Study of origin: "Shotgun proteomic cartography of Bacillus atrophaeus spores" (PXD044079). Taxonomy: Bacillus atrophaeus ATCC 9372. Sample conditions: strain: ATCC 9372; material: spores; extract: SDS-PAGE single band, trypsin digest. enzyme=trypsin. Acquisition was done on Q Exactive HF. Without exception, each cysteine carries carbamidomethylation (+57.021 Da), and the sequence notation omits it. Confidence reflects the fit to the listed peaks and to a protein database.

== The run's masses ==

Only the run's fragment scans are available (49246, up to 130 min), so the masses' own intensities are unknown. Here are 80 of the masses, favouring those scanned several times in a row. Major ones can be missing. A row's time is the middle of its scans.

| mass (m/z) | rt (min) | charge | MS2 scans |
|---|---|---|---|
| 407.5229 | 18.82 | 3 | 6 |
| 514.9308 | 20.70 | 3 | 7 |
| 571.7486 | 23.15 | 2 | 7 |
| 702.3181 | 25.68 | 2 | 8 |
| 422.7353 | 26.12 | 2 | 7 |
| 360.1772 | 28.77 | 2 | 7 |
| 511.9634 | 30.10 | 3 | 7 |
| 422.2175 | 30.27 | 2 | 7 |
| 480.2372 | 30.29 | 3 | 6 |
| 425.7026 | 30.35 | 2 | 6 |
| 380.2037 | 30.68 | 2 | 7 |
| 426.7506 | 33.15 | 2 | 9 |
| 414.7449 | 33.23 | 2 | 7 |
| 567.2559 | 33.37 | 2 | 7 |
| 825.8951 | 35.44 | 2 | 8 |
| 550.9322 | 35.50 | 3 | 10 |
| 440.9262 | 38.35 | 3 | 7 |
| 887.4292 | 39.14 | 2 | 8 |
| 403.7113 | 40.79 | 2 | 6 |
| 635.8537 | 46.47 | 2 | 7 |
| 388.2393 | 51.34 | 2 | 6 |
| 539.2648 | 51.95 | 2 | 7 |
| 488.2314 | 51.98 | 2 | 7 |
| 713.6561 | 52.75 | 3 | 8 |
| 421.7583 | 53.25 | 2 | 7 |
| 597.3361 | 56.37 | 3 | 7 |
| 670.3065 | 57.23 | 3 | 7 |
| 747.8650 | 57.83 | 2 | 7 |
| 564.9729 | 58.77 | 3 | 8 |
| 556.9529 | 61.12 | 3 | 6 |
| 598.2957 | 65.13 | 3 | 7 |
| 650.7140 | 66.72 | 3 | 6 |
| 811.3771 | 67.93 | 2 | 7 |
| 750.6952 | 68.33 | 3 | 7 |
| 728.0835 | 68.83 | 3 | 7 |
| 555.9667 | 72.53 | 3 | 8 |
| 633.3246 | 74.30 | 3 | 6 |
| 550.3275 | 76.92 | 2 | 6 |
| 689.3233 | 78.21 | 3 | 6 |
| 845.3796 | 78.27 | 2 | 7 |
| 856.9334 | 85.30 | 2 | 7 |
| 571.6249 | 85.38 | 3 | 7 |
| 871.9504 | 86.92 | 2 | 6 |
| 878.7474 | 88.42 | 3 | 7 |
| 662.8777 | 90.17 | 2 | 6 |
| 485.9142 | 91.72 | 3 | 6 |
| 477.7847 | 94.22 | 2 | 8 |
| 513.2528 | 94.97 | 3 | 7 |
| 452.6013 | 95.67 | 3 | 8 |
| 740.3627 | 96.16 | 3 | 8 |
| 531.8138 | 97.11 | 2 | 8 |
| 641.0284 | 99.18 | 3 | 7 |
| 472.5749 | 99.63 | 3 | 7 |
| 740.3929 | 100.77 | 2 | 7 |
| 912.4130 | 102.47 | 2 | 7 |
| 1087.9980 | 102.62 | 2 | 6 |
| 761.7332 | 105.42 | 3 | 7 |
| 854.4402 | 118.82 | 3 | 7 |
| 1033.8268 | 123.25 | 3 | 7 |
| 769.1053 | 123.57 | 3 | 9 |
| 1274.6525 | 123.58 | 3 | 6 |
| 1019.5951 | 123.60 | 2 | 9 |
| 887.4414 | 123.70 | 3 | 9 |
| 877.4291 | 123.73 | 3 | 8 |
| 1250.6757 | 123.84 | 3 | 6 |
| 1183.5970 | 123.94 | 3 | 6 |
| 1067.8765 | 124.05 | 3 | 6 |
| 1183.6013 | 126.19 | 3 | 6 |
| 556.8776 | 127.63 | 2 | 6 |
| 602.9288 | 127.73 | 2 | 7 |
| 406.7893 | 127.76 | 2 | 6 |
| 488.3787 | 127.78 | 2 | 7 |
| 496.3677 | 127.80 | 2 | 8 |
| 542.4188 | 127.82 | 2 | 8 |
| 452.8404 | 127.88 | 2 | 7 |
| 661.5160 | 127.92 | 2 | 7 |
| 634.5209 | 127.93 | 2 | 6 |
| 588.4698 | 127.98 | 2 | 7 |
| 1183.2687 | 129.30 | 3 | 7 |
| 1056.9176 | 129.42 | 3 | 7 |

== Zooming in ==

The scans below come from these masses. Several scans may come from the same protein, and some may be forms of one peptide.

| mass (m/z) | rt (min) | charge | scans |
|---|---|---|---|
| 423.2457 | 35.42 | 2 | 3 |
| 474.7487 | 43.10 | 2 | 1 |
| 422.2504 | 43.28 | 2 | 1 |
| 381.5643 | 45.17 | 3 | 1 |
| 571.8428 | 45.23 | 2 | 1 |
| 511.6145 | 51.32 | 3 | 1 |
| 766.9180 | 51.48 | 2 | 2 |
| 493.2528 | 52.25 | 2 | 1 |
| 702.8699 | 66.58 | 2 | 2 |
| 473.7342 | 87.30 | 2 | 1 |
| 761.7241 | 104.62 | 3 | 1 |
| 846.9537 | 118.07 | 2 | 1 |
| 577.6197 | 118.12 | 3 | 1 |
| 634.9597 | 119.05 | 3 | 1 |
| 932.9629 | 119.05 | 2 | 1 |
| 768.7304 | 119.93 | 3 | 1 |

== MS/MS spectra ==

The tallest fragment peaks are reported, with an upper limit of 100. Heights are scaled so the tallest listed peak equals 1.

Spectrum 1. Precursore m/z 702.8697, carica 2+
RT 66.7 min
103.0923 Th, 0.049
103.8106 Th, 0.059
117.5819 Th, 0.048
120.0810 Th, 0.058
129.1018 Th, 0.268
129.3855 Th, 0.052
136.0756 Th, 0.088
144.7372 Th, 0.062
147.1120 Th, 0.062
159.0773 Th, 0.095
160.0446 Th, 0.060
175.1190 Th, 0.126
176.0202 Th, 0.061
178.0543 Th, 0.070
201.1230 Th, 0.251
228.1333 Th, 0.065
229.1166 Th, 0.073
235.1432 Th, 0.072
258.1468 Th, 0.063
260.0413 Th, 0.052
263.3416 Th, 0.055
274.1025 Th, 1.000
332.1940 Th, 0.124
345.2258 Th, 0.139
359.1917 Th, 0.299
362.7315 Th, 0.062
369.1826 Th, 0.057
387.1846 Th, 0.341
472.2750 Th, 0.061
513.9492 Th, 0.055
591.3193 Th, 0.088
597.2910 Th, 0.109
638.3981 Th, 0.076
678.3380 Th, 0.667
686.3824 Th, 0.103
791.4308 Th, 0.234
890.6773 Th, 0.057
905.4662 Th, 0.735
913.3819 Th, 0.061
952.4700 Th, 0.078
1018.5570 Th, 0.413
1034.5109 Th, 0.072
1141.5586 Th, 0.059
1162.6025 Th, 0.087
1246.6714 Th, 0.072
Identified fragments: 274.10 b3, 905.47 y9, 678.34 y7, 1018.56 y10, 387.18 b4, 359.19 a4, 129.10 y1-H2O, 201.12 int(IS), 791.43 y8, 332.19 y3, 597.29 b6-NH3, 159.08 b2, 591.32 y6, 1246.67 y12, 228.13 int(IN), 258.15 y2-NH3, 147.11 y1, 369.18 b4-H2O
Top hit: TGDIINISSTAGQK, 99%
From: 3-ketoacyl-(Acyl-carrier-protein) reductase (fabG, A0ABN3ZCV7)

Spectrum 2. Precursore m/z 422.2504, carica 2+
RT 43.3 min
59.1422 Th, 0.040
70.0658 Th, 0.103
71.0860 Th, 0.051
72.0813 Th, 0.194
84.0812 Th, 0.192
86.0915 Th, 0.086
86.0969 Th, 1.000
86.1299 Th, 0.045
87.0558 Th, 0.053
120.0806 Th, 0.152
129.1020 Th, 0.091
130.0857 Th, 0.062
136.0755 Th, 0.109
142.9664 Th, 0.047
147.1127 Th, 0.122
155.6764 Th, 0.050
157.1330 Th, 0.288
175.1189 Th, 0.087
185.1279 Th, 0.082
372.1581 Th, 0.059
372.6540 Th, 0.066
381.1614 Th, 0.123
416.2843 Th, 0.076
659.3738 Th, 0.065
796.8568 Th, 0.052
Identified fragments: 86.10 imm(L/I), 157.13 a2, 72.08 imm(V), 84.08 imm(K-NH3), 147.11 y1, 129.10 y1-H2O, 185.13 b2, 416.28 y4, 659.37 y6, 130.09 y1-NH3, 87.06 imm(N)
Top hit: LANELGVK, 90%
From: Isoprenyl transferase (BATR1942_06065, A0ABN3ZA01)

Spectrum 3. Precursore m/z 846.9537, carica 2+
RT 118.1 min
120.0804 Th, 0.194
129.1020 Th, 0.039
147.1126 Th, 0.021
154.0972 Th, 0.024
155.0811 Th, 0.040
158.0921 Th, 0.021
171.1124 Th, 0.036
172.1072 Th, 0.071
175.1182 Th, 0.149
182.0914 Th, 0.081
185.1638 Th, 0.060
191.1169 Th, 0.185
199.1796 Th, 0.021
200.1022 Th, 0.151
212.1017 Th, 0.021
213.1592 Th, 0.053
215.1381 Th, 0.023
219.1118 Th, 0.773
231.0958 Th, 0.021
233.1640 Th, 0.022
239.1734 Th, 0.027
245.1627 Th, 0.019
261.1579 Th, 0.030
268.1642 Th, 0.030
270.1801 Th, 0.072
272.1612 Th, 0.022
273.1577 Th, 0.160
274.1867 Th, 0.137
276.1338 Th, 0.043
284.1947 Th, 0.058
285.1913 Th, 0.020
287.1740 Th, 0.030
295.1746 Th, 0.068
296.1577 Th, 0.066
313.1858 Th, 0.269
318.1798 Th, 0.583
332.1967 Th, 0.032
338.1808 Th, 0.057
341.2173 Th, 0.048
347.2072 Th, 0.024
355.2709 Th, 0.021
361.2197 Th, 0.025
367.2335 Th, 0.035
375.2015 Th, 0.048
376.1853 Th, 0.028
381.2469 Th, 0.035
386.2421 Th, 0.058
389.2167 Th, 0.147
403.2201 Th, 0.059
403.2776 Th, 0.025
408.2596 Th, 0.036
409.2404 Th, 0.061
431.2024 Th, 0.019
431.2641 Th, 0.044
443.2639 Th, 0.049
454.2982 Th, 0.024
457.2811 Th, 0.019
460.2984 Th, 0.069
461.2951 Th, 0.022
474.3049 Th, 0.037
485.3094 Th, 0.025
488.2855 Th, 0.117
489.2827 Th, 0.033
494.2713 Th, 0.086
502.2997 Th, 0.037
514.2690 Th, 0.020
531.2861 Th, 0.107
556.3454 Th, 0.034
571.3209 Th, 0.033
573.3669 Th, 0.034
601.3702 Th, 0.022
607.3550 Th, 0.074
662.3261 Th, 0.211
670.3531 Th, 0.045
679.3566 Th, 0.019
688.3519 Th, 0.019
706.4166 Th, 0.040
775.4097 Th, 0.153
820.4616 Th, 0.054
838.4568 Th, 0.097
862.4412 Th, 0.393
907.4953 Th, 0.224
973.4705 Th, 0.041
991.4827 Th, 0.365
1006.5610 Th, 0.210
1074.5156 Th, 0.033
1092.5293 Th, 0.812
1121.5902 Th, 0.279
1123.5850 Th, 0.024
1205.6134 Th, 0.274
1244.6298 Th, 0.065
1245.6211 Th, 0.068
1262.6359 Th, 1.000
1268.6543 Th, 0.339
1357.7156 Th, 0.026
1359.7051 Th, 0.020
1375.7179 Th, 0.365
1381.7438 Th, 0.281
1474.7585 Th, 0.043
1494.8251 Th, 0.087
Identified fragments: 1262.64 y11, 1092.53 y9, 219.11 b2, 318.18 b3, 862.44 y7, 1375.72 y12, 991.48 y8, 1205.61 y10, 662.33 y5, 120.08 imm(F), 191.12 a2, 775.41 y6, 175.12 y1, 274.19 y2, 488.29 b5, 531.29 y4, 270.18 int(VLG), 1244.63 y11-H2O, 185.16 int(VL-CO), 284.19 int(AVL), 213.16 int(VL), 341.22 int(AVLG), 431.26 b4, 973.47 y8-H2O, 171.11 int(AV), 1074.52 y9-H2O, 1357.72 y12-H2O, 215.14 int(LT), 601.37 b6, 272.16 int(GLT), 231.10 int(TE), 158.09 y1-NH3, 679.36 y12-H2O 2+
Top hit: FAVLGLTESLMQEVR, 99%
From: 3-ketoacyl-(Acyl-carrier-protein) reductase (fabG, A0ABN3ZCV7)

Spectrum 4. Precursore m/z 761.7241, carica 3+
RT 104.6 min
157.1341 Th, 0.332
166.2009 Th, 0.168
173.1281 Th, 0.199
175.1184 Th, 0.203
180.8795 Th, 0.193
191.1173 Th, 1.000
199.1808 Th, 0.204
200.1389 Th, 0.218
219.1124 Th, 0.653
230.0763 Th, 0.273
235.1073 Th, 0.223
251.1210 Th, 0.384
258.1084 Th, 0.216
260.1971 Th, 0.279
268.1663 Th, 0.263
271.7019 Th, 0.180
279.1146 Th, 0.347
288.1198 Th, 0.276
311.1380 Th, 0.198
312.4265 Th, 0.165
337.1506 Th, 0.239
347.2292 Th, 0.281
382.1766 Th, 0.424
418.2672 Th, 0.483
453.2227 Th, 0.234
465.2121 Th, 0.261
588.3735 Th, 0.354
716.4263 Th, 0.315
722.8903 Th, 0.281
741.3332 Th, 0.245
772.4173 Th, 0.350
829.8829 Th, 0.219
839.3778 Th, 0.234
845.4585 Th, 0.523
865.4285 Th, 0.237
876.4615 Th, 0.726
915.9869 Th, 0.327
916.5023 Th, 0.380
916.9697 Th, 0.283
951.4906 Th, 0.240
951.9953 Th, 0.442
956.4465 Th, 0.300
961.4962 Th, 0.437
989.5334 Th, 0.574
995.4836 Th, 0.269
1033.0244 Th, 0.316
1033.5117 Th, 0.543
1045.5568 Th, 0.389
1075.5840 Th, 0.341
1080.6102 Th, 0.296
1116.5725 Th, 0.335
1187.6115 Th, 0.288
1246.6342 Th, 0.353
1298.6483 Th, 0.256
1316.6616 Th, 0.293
Identified fragments: 191.12 a2, 219.11 b2, 845.46 y8, 418.27 y4, 952.00 y19 2+ iso1, 382.18 b3, 1045.56 y10, 916.50 y9, 588.37 y6, 772.42 y15 2+, 1116.57 y11, 915.99 y18 2+, 1033.02 y20 2+, 716.43 y7, 1316.66 y13, 1187.61 y12, 347.23 y3, 722.89 y14 2+, 260.20 y2, 288.12 int(TAD), 1298.65 y13-H2O, 951.49 y19 2+, 839.38 b8, 235.11 int(YA), 258.11 int(EQ), 311.14 int(FY)
Top hit: AFYATADVKEAAEAEQAVASIK, 99%
From: 3-ketoacyl-(Acyl-carrier-protein) reductase (fabG, A0ABN3ZCV7)

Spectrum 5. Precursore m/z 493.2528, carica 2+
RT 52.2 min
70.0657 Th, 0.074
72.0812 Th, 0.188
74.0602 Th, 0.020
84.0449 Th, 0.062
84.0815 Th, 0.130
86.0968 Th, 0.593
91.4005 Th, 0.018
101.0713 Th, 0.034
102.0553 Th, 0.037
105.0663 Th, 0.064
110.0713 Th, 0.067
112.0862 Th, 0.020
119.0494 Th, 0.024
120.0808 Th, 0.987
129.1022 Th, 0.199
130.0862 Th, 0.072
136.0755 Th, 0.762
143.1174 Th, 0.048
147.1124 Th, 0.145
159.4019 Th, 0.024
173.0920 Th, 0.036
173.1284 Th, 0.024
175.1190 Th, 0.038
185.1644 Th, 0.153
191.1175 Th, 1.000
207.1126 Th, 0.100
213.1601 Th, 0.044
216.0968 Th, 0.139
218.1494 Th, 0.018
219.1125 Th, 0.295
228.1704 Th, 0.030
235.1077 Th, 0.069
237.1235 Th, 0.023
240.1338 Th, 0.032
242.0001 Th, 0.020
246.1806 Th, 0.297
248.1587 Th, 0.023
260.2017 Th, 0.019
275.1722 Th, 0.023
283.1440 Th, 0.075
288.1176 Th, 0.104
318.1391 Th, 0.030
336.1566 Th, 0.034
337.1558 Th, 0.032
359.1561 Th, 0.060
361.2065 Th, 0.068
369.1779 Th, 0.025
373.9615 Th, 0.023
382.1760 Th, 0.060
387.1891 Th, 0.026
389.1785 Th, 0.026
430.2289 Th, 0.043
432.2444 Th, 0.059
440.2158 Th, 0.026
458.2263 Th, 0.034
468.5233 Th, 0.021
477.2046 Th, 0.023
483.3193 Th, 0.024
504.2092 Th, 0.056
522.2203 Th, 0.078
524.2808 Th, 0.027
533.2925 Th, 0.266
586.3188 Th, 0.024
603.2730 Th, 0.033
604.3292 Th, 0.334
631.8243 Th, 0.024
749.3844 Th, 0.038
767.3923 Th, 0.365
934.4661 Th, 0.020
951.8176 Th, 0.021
Identified fragments: 191.12 a2, 120.08 imm(F), 136.08 imm(Y), 767.39 y7, 604.33 y6, 246.18 y2, 219.11 b2, 533.29 y5, 129.10 y1-H2O, 72.08 imm(V), 147.11 y1, 84.08 imm(K-NH3), 288.12 int(TAD), 207.11 int(YA-CO), 130.09 y1-NH3, 235.11 int(YA), 361.21 y3, 359.16 int(ATAD), 382.18 b3, 432.24 y4, 749.38 y7-H2O, 173.09 int(AT), 336.16 int(YAT), 228.17 y2-H2O, 387.19 int(TADV), 586.32 y6-H2O, 74.06 imm(T)
Top hit: AFYATADVK, 99%
From: 3-ketoacyl-(Acyl-carrier-protein) reductase (fabG, A0ABN3ZCV7)

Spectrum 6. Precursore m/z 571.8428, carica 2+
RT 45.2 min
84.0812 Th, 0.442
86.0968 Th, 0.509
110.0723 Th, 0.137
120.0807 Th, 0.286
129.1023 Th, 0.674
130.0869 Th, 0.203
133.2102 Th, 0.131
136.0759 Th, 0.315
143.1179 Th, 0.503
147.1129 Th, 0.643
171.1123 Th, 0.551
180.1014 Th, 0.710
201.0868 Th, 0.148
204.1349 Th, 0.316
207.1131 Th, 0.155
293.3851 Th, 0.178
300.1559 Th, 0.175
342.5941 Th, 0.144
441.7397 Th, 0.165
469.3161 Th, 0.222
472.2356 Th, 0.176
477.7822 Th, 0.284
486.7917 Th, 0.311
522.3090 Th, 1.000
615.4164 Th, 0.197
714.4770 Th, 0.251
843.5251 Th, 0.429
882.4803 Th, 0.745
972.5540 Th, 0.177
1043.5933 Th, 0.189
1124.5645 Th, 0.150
Identified fragments: 522.31 y10 2+, 129.10 y1-H2O, 147.11 y1, 171.11 b2, 86.10 imm(L/I), 143.12 a2, 84.08 imm(K-NH3), 843.53 y8, 486.79 y9 2+, 477.78 y9-H2O 2+, 714.48 y7, 130.09 y1-NH3, 615.42 y6, 1043.59 y10, 972.55 y9, 300.16 b3, 201.09 int(AE)
Top hit: VAEEVKALGVK, 99%
From: 3-ketoacyl-(Acyl-carrier-protein) reductase (fabG, A0ABN3ZCV7)

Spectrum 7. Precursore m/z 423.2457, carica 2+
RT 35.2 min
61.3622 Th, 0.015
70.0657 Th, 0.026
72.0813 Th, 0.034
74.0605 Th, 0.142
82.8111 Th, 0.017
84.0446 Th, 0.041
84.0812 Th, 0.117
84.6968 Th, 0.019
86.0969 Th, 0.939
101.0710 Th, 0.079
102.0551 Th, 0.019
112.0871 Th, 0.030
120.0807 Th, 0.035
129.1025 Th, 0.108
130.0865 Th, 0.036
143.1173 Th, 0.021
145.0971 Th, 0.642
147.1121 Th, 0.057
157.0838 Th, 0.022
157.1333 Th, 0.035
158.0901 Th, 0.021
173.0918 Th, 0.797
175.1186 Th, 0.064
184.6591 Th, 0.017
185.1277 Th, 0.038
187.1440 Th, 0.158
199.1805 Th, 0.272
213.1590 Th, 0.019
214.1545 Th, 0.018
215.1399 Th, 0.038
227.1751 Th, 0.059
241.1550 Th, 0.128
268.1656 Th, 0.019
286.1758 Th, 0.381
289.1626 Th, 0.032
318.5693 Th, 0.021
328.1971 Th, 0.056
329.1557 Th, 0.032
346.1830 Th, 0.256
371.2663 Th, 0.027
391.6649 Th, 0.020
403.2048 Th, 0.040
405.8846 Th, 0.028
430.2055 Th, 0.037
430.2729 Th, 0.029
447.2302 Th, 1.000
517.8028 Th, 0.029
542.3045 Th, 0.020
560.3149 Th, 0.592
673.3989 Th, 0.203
Identified fragments: 447.23 y5, 86.10 imm(L/I), 173.09 b2, 145.10 a2, 560.31 y6, 286.18 b3, 199.18 int(LI-CO), 346.18 y4, 673.40 y7, 187.14 int(IT-CO), 74.06 a1, 175.12 y1, 227.18 int(LI), 328.20 y7-H2O 2+, 215.14 int(IT), 185.13 int(AL), 430.21 y5-NH3, 157.13 int(AL-CO), 289.16 y3, 329.16 y4-NH3, 112.09 imm(R-NH3), 158.09 y1-NH3, 542.30 y6-H2O, 268.17 b3-H2O
Top hit: TALITGGGR, 99%
From: 3-ketoacyl-(Acyl-carrier-protein) reductase (fabG, A0ABN3ZCV7)

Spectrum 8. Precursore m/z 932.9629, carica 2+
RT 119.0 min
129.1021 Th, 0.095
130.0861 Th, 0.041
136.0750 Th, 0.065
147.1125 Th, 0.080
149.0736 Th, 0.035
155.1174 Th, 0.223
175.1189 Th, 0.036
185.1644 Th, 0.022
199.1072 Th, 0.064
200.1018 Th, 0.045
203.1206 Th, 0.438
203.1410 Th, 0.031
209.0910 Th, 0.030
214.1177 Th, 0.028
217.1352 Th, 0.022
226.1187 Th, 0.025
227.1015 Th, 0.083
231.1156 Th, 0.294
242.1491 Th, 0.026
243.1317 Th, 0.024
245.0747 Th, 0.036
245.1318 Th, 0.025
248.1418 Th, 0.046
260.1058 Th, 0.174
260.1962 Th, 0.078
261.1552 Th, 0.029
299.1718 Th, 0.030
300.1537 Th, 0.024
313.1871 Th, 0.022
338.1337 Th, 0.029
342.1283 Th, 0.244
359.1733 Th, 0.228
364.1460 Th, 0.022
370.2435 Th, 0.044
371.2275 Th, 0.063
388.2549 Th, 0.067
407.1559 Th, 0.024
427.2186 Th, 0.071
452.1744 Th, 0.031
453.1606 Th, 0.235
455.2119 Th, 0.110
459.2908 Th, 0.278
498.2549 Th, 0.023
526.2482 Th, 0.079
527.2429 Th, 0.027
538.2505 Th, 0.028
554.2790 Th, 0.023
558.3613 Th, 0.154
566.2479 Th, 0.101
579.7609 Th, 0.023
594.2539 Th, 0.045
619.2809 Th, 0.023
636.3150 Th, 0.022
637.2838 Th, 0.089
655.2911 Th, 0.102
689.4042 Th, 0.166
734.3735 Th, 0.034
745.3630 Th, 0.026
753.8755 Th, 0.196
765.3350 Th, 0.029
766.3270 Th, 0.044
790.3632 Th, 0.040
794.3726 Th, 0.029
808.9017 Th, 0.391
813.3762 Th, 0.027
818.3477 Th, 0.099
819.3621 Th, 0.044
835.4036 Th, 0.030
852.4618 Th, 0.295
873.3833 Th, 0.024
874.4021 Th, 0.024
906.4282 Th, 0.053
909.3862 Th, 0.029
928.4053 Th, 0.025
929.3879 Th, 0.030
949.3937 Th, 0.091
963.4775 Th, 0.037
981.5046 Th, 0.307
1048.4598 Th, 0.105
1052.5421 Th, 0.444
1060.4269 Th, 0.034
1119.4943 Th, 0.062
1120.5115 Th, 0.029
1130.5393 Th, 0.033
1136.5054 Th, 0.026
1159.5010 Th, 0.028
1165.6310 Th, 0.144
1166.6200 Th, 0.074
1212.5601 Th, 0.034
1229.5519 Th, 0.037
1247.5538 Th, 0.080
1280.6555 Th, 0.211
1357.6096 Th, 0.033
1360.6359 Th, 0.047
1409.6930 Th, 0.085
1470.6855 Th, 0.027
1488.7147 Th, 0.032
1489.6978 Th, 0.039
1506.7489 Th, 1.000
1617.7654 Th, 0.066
Identified fragments: 1506.75 y13, 1052.54 y9, 203.12 a2, 808.90 y14-H2O 2+, 981.50 y8, 852.46 y7, 231.12 b2, 459.29 y4, 342.13 int(PED), 359.17 b3, 1280.66 y11, 753.88 y13 2+, 260.11 int(MQ), 689.40 y6, 558.36 y5, 1165.63 y10, 455.21 int(PEDL), 655.29 int(PEDLAE), 129.10 y1-H2O, 1409.69 y12, 227.10 int(PE), 147.11 y1, 526.25 int(PEDLA), 260.20 y2, 388.25 y3, 1617.77 y14-NH3, 136.08 imm(Y), 199.11 int(PE-CO), 371.23 y3-NH3, 200.10 int(AQ), 370.24 y3-H2O, 130.09 y1-NH3, 245.07 int(ED), 209.09 int(PE-H2O), 299.17 int(VAQ), 1159.50 b10-NH3, 813.38 b7, 242.15 int(QL), 745.36 y13-NH3 2+, 226.12 int(QP), 300.15 int(DLA), 313.19 int(AQL)
Top hit: VMQPEDLAEYMVAQLK, 99%
From: 3-ketoacyl-(Acyl-carrier-protein) reductase (fabG, A0ABN3ZCV7)

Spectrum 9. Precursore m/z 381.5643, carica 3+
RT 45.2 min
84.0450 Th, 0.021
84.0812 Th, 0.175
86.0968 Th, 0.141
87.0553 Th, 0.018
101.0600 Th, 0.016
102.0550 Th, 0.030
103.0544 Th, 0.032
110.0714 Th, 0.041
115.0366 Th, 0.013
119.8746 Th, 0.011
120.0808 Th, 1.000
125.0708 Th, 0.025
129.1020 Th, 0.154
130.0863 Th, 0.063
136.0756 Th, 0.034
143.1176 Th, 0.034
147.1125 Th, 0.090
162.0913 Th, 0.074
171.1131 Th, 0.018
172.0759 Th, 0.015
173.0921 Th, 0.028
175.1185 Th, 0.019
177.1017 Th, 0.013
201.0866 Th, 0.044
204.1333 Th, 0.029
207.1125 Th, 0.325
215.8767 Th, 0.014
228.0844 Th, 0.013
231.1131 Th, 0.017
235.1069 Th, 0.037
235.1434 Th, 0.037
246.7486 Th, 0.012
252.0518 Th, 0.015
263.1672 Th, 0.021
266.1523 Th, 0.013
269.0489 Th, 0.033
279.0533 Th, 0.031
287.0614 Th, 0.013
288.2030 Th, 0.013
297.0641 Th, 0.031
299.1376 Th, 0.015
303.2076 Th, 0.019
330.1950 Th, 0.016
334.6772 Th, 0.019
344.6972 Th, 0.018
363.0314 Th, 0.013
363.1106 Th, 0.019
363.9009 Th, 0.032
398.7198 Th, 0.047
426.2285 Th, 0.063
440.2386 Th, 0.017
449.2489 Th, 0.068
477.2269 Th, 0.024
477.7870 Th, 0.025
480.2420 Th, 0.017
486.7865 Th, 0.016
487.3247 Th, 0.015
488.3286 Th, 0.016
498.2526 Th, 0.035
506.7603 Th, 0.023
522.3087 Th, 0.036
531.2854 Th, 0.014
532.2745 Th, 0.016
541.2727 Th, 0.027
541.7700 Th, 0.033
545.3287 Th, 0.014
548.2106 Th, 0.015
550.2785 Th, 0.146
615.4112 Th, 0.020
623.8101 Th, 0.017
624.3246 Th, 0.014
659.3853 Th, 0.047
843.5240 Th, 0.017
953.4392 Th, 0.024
The same neutral mass as scan 6, in a different charge state and at about the same time. Recurring here: that scan's b2, y1, y6, y8, y9 2+ and y10 2+.
Identified fragments: 84.08 imm(K-NH3), 129.10 y1-H2O, 86.10 imm(L/I), 147.11 y1, 449.25 b9 2+, 130.09 y1-NH3, 522.31 y10 2+, 143.12 a2, 102.06 imm(E), 477.79 y9-H2O 2+, 84.05 imm(E-H2O), 615.41 y6, 303.21 y3, 171.11 b2, 843.52 y8, 486.79 y9 2+, 487.32 y5
Top hit: VAEEVKALGVK, 99%
From: 3-ketoacyl-(Acyl-carrier-protein) reductase (fabG, A0ABN3ZCV7)

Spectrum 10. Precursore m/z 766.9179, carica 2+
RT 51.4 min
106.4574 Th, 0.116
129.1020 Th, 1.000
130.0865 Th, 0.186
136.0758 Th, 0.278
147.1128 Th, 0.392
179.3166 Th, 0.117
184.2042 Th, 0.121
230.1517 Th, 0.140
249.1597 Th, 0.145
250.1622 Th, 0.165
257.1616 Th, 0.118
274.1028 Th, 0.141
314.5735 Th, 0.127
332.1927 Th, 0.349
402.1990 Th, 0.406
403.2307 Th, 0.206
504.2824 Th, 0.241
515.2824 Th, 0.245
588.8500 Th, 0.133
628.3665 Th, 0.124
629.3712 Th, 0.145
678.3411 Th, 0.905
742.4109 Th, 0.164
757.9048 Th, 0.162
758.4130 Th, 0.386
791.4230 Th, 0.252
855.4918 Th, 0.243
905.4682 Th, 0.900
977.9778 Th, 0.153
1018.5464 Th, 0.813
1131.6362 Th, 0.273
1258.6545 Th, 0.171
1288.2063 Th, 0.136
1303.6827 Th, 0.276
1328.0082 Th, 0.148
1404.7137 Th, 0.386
Relative to scan 1, this peptide measures about 128.10 Da heavier. Shared peaks include scan 1's y1, y3, y7, y8, y9 and y10. Shifted by that mass: scan 1's b3 to 402.20 (b4 here), b4 to 515.28 (b5 here).
Identified fragments: 129.10 y1-H2O, 678.34 y7, 905.47 y9, 1018.55 y10, 402.20 b4, 147.11 y1, 758.41 p-NH3 2+, 332.19 y3, 1303.68 y13, 1131.64 y11, 791.42 y8, 515.28 b5, 855.49 b8, 504.28 y5, 403.23 y4, 130.09 y1-NH3, 1258.65 b13, 742.41 b7, 757.90 p-H2O 2+, 274.10 int(TGD), 230.15 b2, 628.37 b6, 257.16 y2-H2O
Top hit: KTGDIINISSTAGQK, 99%
From: 3-ketoacyl-(Acyl-carrier-protein) reductase (fabG, A0ABN3ZCV7)

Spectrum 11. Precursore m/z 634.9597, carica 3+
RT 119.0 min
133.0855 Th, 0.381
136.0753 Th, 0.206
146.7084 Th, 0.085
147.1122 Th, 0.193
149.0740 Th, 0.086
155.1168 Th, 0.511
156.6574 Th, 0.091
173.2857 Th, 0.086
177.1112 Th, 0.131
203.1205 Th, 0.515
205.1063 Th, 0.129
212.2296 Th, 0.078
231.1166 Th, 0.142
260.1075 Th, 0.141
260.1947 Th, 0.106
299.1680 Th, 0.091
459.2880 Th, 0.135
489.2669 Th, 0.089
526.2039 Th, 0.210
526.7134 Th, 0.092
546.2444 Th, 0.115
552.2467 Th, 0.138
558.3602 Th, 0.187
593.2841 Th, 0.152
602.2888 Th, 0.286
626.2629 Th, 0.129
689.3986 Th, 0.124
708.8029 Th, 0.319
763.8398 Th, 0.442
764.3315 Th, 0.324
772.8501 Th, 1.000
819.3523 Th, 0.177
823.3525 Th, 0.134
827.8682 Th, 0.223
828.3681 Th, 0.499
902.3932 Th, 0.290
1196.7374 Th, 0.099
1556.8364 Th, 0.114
Against scan 8, the neutral mass is about 37.95 Da heavier. The peaks in common include scan 8's b2, y1, y2, y4, y5 and y6. Shifted by that mass, divided by the ion's charge: scan 8's y13 2+ to 772.85.
Identified fragments: 772.85 y13 2+, 203.12 a2, 828.37 y14-NH3 2+, 763.84 y13-H2O 2+, 764.33 y13-NH3 2+, 902.39 y15 2+, 602.29 y10 2+, 827.87 y14-H2O 2+, 136.08 imm(Y), 147.11 y1, 558.36 y5, 593.28 y10-H2O 2+, 231.12 b2, 260.11 int(MQ), 459.29 y4, 689.40 y6, 260.19 y2, 299.17 int(VAQ)
Top hit: VMQPEDLAEYMVAQLK with a calcium ion in place of two protons (+37.947 Da); the site is not settled, 90%
From: 3-ketoacyl-(Acyl-carrier-protein) reductase (fabG, A0ABN3ZCV7)

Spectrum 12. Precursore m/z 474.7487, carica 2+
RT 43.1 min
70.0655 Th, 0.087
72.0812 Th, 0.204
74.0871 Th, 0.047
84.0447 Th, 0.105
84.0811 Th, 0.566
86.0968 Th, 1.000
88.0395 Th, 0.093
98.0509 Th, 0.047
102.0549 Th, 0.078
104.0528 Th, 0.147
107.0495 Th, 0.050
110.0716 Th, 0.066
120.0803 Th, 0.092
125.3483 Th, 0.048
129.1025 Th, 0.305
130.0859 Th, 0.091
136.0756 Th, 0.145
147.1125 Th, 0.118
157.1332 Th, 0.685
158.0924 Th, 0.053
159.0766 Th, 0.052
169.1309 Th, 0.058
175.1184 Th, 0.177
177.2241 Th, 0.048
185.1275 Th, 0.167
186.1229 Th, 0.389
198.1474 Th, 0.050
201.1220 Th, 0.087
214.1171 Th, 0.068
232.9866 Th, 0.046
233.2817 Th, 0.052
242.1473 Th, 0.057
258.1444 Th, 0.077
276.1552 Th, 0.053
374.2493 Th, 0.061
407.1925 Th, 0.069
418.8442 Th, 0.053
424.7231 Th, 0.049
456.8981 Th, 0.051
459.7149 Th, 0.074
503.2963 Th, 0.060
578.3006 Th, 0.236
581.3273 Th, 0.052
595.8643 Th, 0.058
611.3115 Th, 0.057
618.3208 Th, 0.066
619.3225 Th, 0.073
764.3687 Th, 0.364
Identified fragments: 86.10 imm(L/I), 157.13 a2, 764.37 y6, 578.30 y4, 175.12 y1, 185.13 b2, 84.04 imm(E-H2O), 120.08 imm(F), 102.05 imm(E), 242.15 b3, 158.09 y1-NH3
Top hit: ALGEFQQR, 95%
From: Isoprenyl transferase (BATR1942_06065, A0ABN3ZA01)

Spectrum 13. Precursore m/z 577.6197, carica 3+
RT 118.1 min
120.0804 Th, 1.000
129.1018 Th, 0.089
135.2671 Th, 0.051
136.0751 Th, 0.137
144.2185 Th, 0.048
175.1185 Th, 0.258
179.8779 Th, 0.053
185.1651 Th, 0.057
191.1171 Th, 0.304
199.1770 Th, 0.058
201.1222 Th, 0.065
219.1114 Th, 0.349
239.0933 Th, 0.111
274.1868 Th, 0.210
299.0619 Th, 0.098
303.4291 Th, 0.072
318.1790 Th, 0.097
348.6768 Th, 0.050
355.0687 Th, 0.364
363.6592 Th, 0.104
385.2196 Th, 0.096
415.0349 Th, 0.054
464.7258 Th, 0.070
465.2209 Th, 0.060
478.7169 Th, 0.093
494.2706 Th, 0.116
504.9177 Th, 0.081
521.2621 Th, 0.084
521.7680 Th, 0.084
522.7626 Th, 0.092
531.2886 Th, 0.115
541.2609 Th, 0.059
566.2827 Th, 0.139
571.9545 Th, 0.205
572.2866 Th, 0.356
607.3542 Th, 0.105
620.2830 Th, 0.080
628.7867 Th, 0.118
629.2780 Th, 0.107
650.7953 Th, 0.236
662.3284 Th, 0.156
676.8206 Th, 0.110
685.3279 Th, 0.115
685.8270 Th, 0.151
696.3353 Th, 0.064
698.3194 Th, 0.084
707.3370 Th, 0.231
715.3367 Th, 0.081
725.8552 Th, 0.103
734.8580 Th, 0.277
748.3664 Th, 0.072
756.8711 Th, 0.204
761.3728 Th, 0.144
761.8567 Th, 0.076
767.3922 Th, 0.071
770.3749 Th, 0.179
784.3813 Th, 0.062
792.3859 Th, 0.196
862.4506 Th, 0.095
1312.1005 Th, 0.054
Against scan 3, the neutral mass is about 37.94 Da heavier. The peaks in common include that scan's b2, b3, y1, y2, y4, y5 and y7.
Identified fragments: 120.08 imm(F), 219.11 b2, 191.12 a2, 175.12 y1, 650.80 y11 2+, 707.34 y12 2+, 274.19 y2, 756.87 y13 2+, 792.39 y14 2+, 662.33 y5, 531.29 y4, 318.18 b3, 385.22 y3-H2O, 862.45 y7, 504.92 y13 3+, 748.37 y13-NH3 2+, 201.12 int(SL)
Top hit: FAVLGLTESLMQEVR with a calcium ion in place of two protons (+37.947 Da); the site is not settled, 90%
From: 3-ketoacyl-(Acyl-carrier-protein) reductase (fabG, A0ABN3ZCV7)

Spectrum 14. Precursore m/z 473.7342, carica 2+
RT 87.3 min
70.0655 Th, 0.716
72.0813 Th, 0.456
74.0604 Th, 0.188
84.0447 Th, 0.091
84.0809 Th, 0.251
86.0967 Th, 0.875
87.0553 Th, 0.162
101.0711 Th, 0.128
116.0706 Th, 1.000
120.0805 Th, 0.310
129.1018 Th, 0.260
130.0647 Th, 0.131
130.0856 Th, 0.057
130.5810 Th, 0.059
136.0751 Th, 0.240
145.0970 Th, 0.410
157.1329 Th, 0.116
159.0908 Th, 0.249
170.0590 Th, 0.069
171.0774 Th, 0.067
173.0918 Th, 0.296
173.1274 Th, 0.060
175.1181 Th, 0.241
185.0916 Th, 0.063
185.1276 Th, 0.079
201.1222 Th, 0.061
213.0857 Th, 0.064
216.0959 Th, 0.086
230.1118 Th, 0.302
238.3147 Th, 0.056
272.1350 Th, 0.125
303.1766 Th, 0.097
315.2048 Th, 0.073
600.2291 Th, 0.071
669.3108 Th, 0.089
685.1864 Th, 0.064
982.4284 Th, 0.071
Identified fragments: 116.07 y1, 86.10 imm(L/I), 70.07 imm(P), 145.10 a2, 230.11 b3, 173.09 b2, 159.09 imm(W), 74.06 a1, 87.06 imm(N), 216.10 int(TN), 213.09 y2-NH3
Top hit: TAGLWSTNP, 90%
From: 3-ketoacyl-(Acyl-carrier-protein) reductase (fabG, A0ABN3ZCV7)

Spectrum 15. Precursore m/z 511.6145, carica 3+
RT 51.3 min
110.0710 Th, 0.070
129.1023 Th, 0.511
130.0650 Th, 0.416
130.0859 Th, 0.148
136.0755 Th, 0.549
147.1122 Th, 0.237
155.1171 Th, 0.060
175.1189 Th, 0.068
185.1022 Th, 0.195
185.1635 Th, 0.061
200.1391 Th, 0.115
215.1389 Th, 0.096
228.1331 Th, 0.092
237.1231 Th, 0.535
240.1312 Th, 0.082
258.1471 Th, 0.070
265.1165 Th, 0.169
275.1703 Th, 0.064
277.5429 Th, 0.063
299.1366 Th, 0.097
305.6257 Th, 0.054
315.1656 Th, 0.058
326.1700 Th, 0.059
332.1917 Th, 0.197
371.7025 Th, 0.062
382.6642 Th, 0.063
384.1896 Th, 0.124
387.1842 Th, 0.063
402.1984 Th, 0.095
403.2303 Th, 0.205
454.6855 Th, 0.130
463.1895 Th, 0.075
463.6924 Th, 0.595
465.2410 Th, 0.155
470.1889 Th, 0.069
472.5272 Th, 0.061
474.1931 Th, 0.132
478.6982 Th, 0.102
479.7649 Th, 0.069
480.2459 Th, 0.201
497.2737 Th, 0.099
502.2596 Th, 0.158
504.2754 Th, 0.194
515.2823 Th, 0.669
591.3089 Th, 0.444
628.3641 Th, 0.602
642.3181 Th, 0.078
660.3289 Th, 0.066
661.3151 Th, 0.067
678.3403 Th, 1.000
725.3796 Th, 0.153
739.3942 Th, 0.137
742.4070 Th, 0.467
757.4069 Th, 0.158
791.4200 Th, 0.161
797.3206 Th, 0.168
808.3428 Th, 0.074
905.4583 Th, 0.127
Same neutral mass as scan 10, in a different charge state and at about the same time. Recurring here: scan 10's b7, y1, y3, y4, y5, y7, y8 and y9.
Identified fragments: 678.34 y7, 515.28 b5, 628.36 b6, 129.10 y1-H2O, 742.41 b7, 591.31 y6, 147.11 y1, 403.23 y4, 332.19 y3, 504.28 y5, 791.42 y8, 725.38 b7-NH3, 130.09 y1-NH3, 905.46 y9, 384.19 b4-H2O, 200.14 int(IN-CO), 497.27 b5-H2O, 402.20 b4, 228.13 int(IN), 258.15 b5 2+, 661.32 y7-NH3, 660.33 y7-H2O, 275.17 y2, 387.18 int(TGDI), 371.70 b7 2+, 315.17 y3-NH3
Top hit: KTGDIINISSTAGQK, 99%
From: 3-ketoacyl-(Acyl-carrier-protein) reductase (fabG, A0ABN3ZCV7)

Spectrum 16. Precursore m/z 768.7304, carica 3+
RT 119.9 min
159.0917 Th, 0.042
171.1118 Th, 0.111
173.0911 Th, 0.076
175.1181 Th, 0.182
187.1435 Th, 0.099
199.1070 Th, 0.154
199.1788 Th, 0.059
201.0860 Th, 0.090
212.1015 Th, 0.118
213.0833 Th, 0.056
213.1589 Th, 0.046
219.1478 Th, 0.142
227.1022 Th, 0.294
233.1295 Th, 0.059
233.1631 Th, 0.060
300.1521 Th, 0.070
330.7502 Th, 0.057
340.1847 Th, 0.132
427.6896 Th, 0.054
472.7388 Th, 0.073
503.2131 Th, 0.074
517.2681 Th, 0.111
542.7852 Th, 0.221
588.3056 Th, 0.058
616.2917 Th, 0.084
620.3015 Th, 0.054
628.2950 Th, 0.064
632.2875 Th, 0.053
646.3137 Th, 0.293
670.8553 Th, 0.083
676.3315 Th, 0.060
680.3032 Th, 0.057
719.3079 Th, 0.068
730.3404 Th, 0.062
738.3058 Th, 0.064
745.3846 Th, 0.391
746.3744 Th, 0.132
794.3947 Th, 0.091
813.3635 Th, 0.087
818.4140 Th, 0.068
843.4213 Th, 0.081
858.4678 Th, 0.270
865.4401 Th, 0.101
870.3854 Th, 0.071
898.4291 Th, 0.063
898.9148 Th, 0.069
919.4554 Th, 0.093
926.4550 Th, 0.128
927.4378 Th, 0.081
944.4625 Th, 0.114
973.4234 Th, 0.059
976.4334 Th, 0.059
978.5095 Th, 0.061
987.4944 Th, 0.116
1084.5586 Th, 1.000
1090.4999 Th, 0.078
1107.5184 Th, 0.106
Identified fragments: 1084.56 y9, 745.38 y6, 227.10 int(PE), 646.31 y5, 858.47 y7, 542.79 y9 2+, 175.12 y1, 199.11 int(PE-CO), 340.18 b3, 926.46 b8-H2O, 987.49 y8, 944.46 b8, 517.27 y4, 1107.52 b9, 616.29 b5, 843.42 b7, 927.44 b8-NH3, 1090.50 b9-NH3, 503.21 int(PEEF), 628.30 y5-H2O, 730.34 int(PEEFLN), 213.16 int(LV)
Top hit: LPEEFLNTYLPELVEENVR, 99%
From: Isoprenyl transferase (BATR1942_06065, A0ABN3ZA01)

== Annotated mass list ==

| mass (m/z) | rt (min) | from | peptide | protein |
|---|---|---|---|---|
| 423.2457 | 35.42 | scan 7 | TALITGGGR | fabG |
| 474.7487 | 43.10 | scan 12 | ALGEFQQR | Isoprenyl transferase (A0ABN3ZA01) |
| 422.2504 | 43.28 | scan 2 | LANELGVK | Isoprenyl transferase (A0ABN3ZA01) |
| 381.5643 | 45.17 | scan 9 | VAEEVKALGVK | fabG |
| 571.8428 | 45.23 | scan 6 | VAEEVKALGVK | fabG |
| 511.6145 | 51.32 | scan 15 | KTGDIINISSTAGQK | fabG |
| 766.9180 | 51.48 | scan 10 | KTGDIINISSTAGQK | fabG |
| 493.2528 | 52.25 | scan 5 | AFYATADVK | fabG |
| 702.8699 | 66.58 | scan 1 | TGDIINISSTAGQK | fabG |
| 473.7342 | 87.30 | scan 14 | TAGLWSTNP | fabG |
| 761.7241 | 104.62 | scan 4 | AFYATADVKEAAEAEQAVASIK | fabG |
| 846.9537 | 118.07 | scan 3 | FAVLGLTESLMQEVR | fabG |
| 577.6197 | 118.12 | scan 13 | FAVLGLTESLMQEVR plus a calcium ion in place of two protons (+37.947 Da), site not determined | fabG |
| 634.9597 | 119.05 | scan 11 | VMQPEDLAEYMVAQLK with a calcium ion in place of two protons (+37.947 Da) (unlocalised) | fabG |
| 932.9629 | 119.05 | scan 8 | VMQPEDLAEYMVAQLK | fabG |
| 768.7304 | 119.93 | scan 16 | LPEEFLNTYLPELVEENVR | Isoprenyl transferase (A0ABN3ZA01) |

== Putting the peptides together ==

- Scans 1, 3, 4, 5, 6, 7, 8, 9, 10, 11, 13, 14 and 15: 9 peptides of 3-ketoacyl-(Acyl-carrier-protein) reductase (fabG, A0ABN3ZCV7). These scans cover residues 22-30, 60-92, 147-161, 174-188, 220-235 and 244-252 of its 252 residues.
- Scans 2, 12 and 16: 3 peptides of Isoprenyl transferase (BATR1942_06065, A0ABN3ZA01). These scans cover residues 70-77, 102-120 and 246-253 of its 260 residues.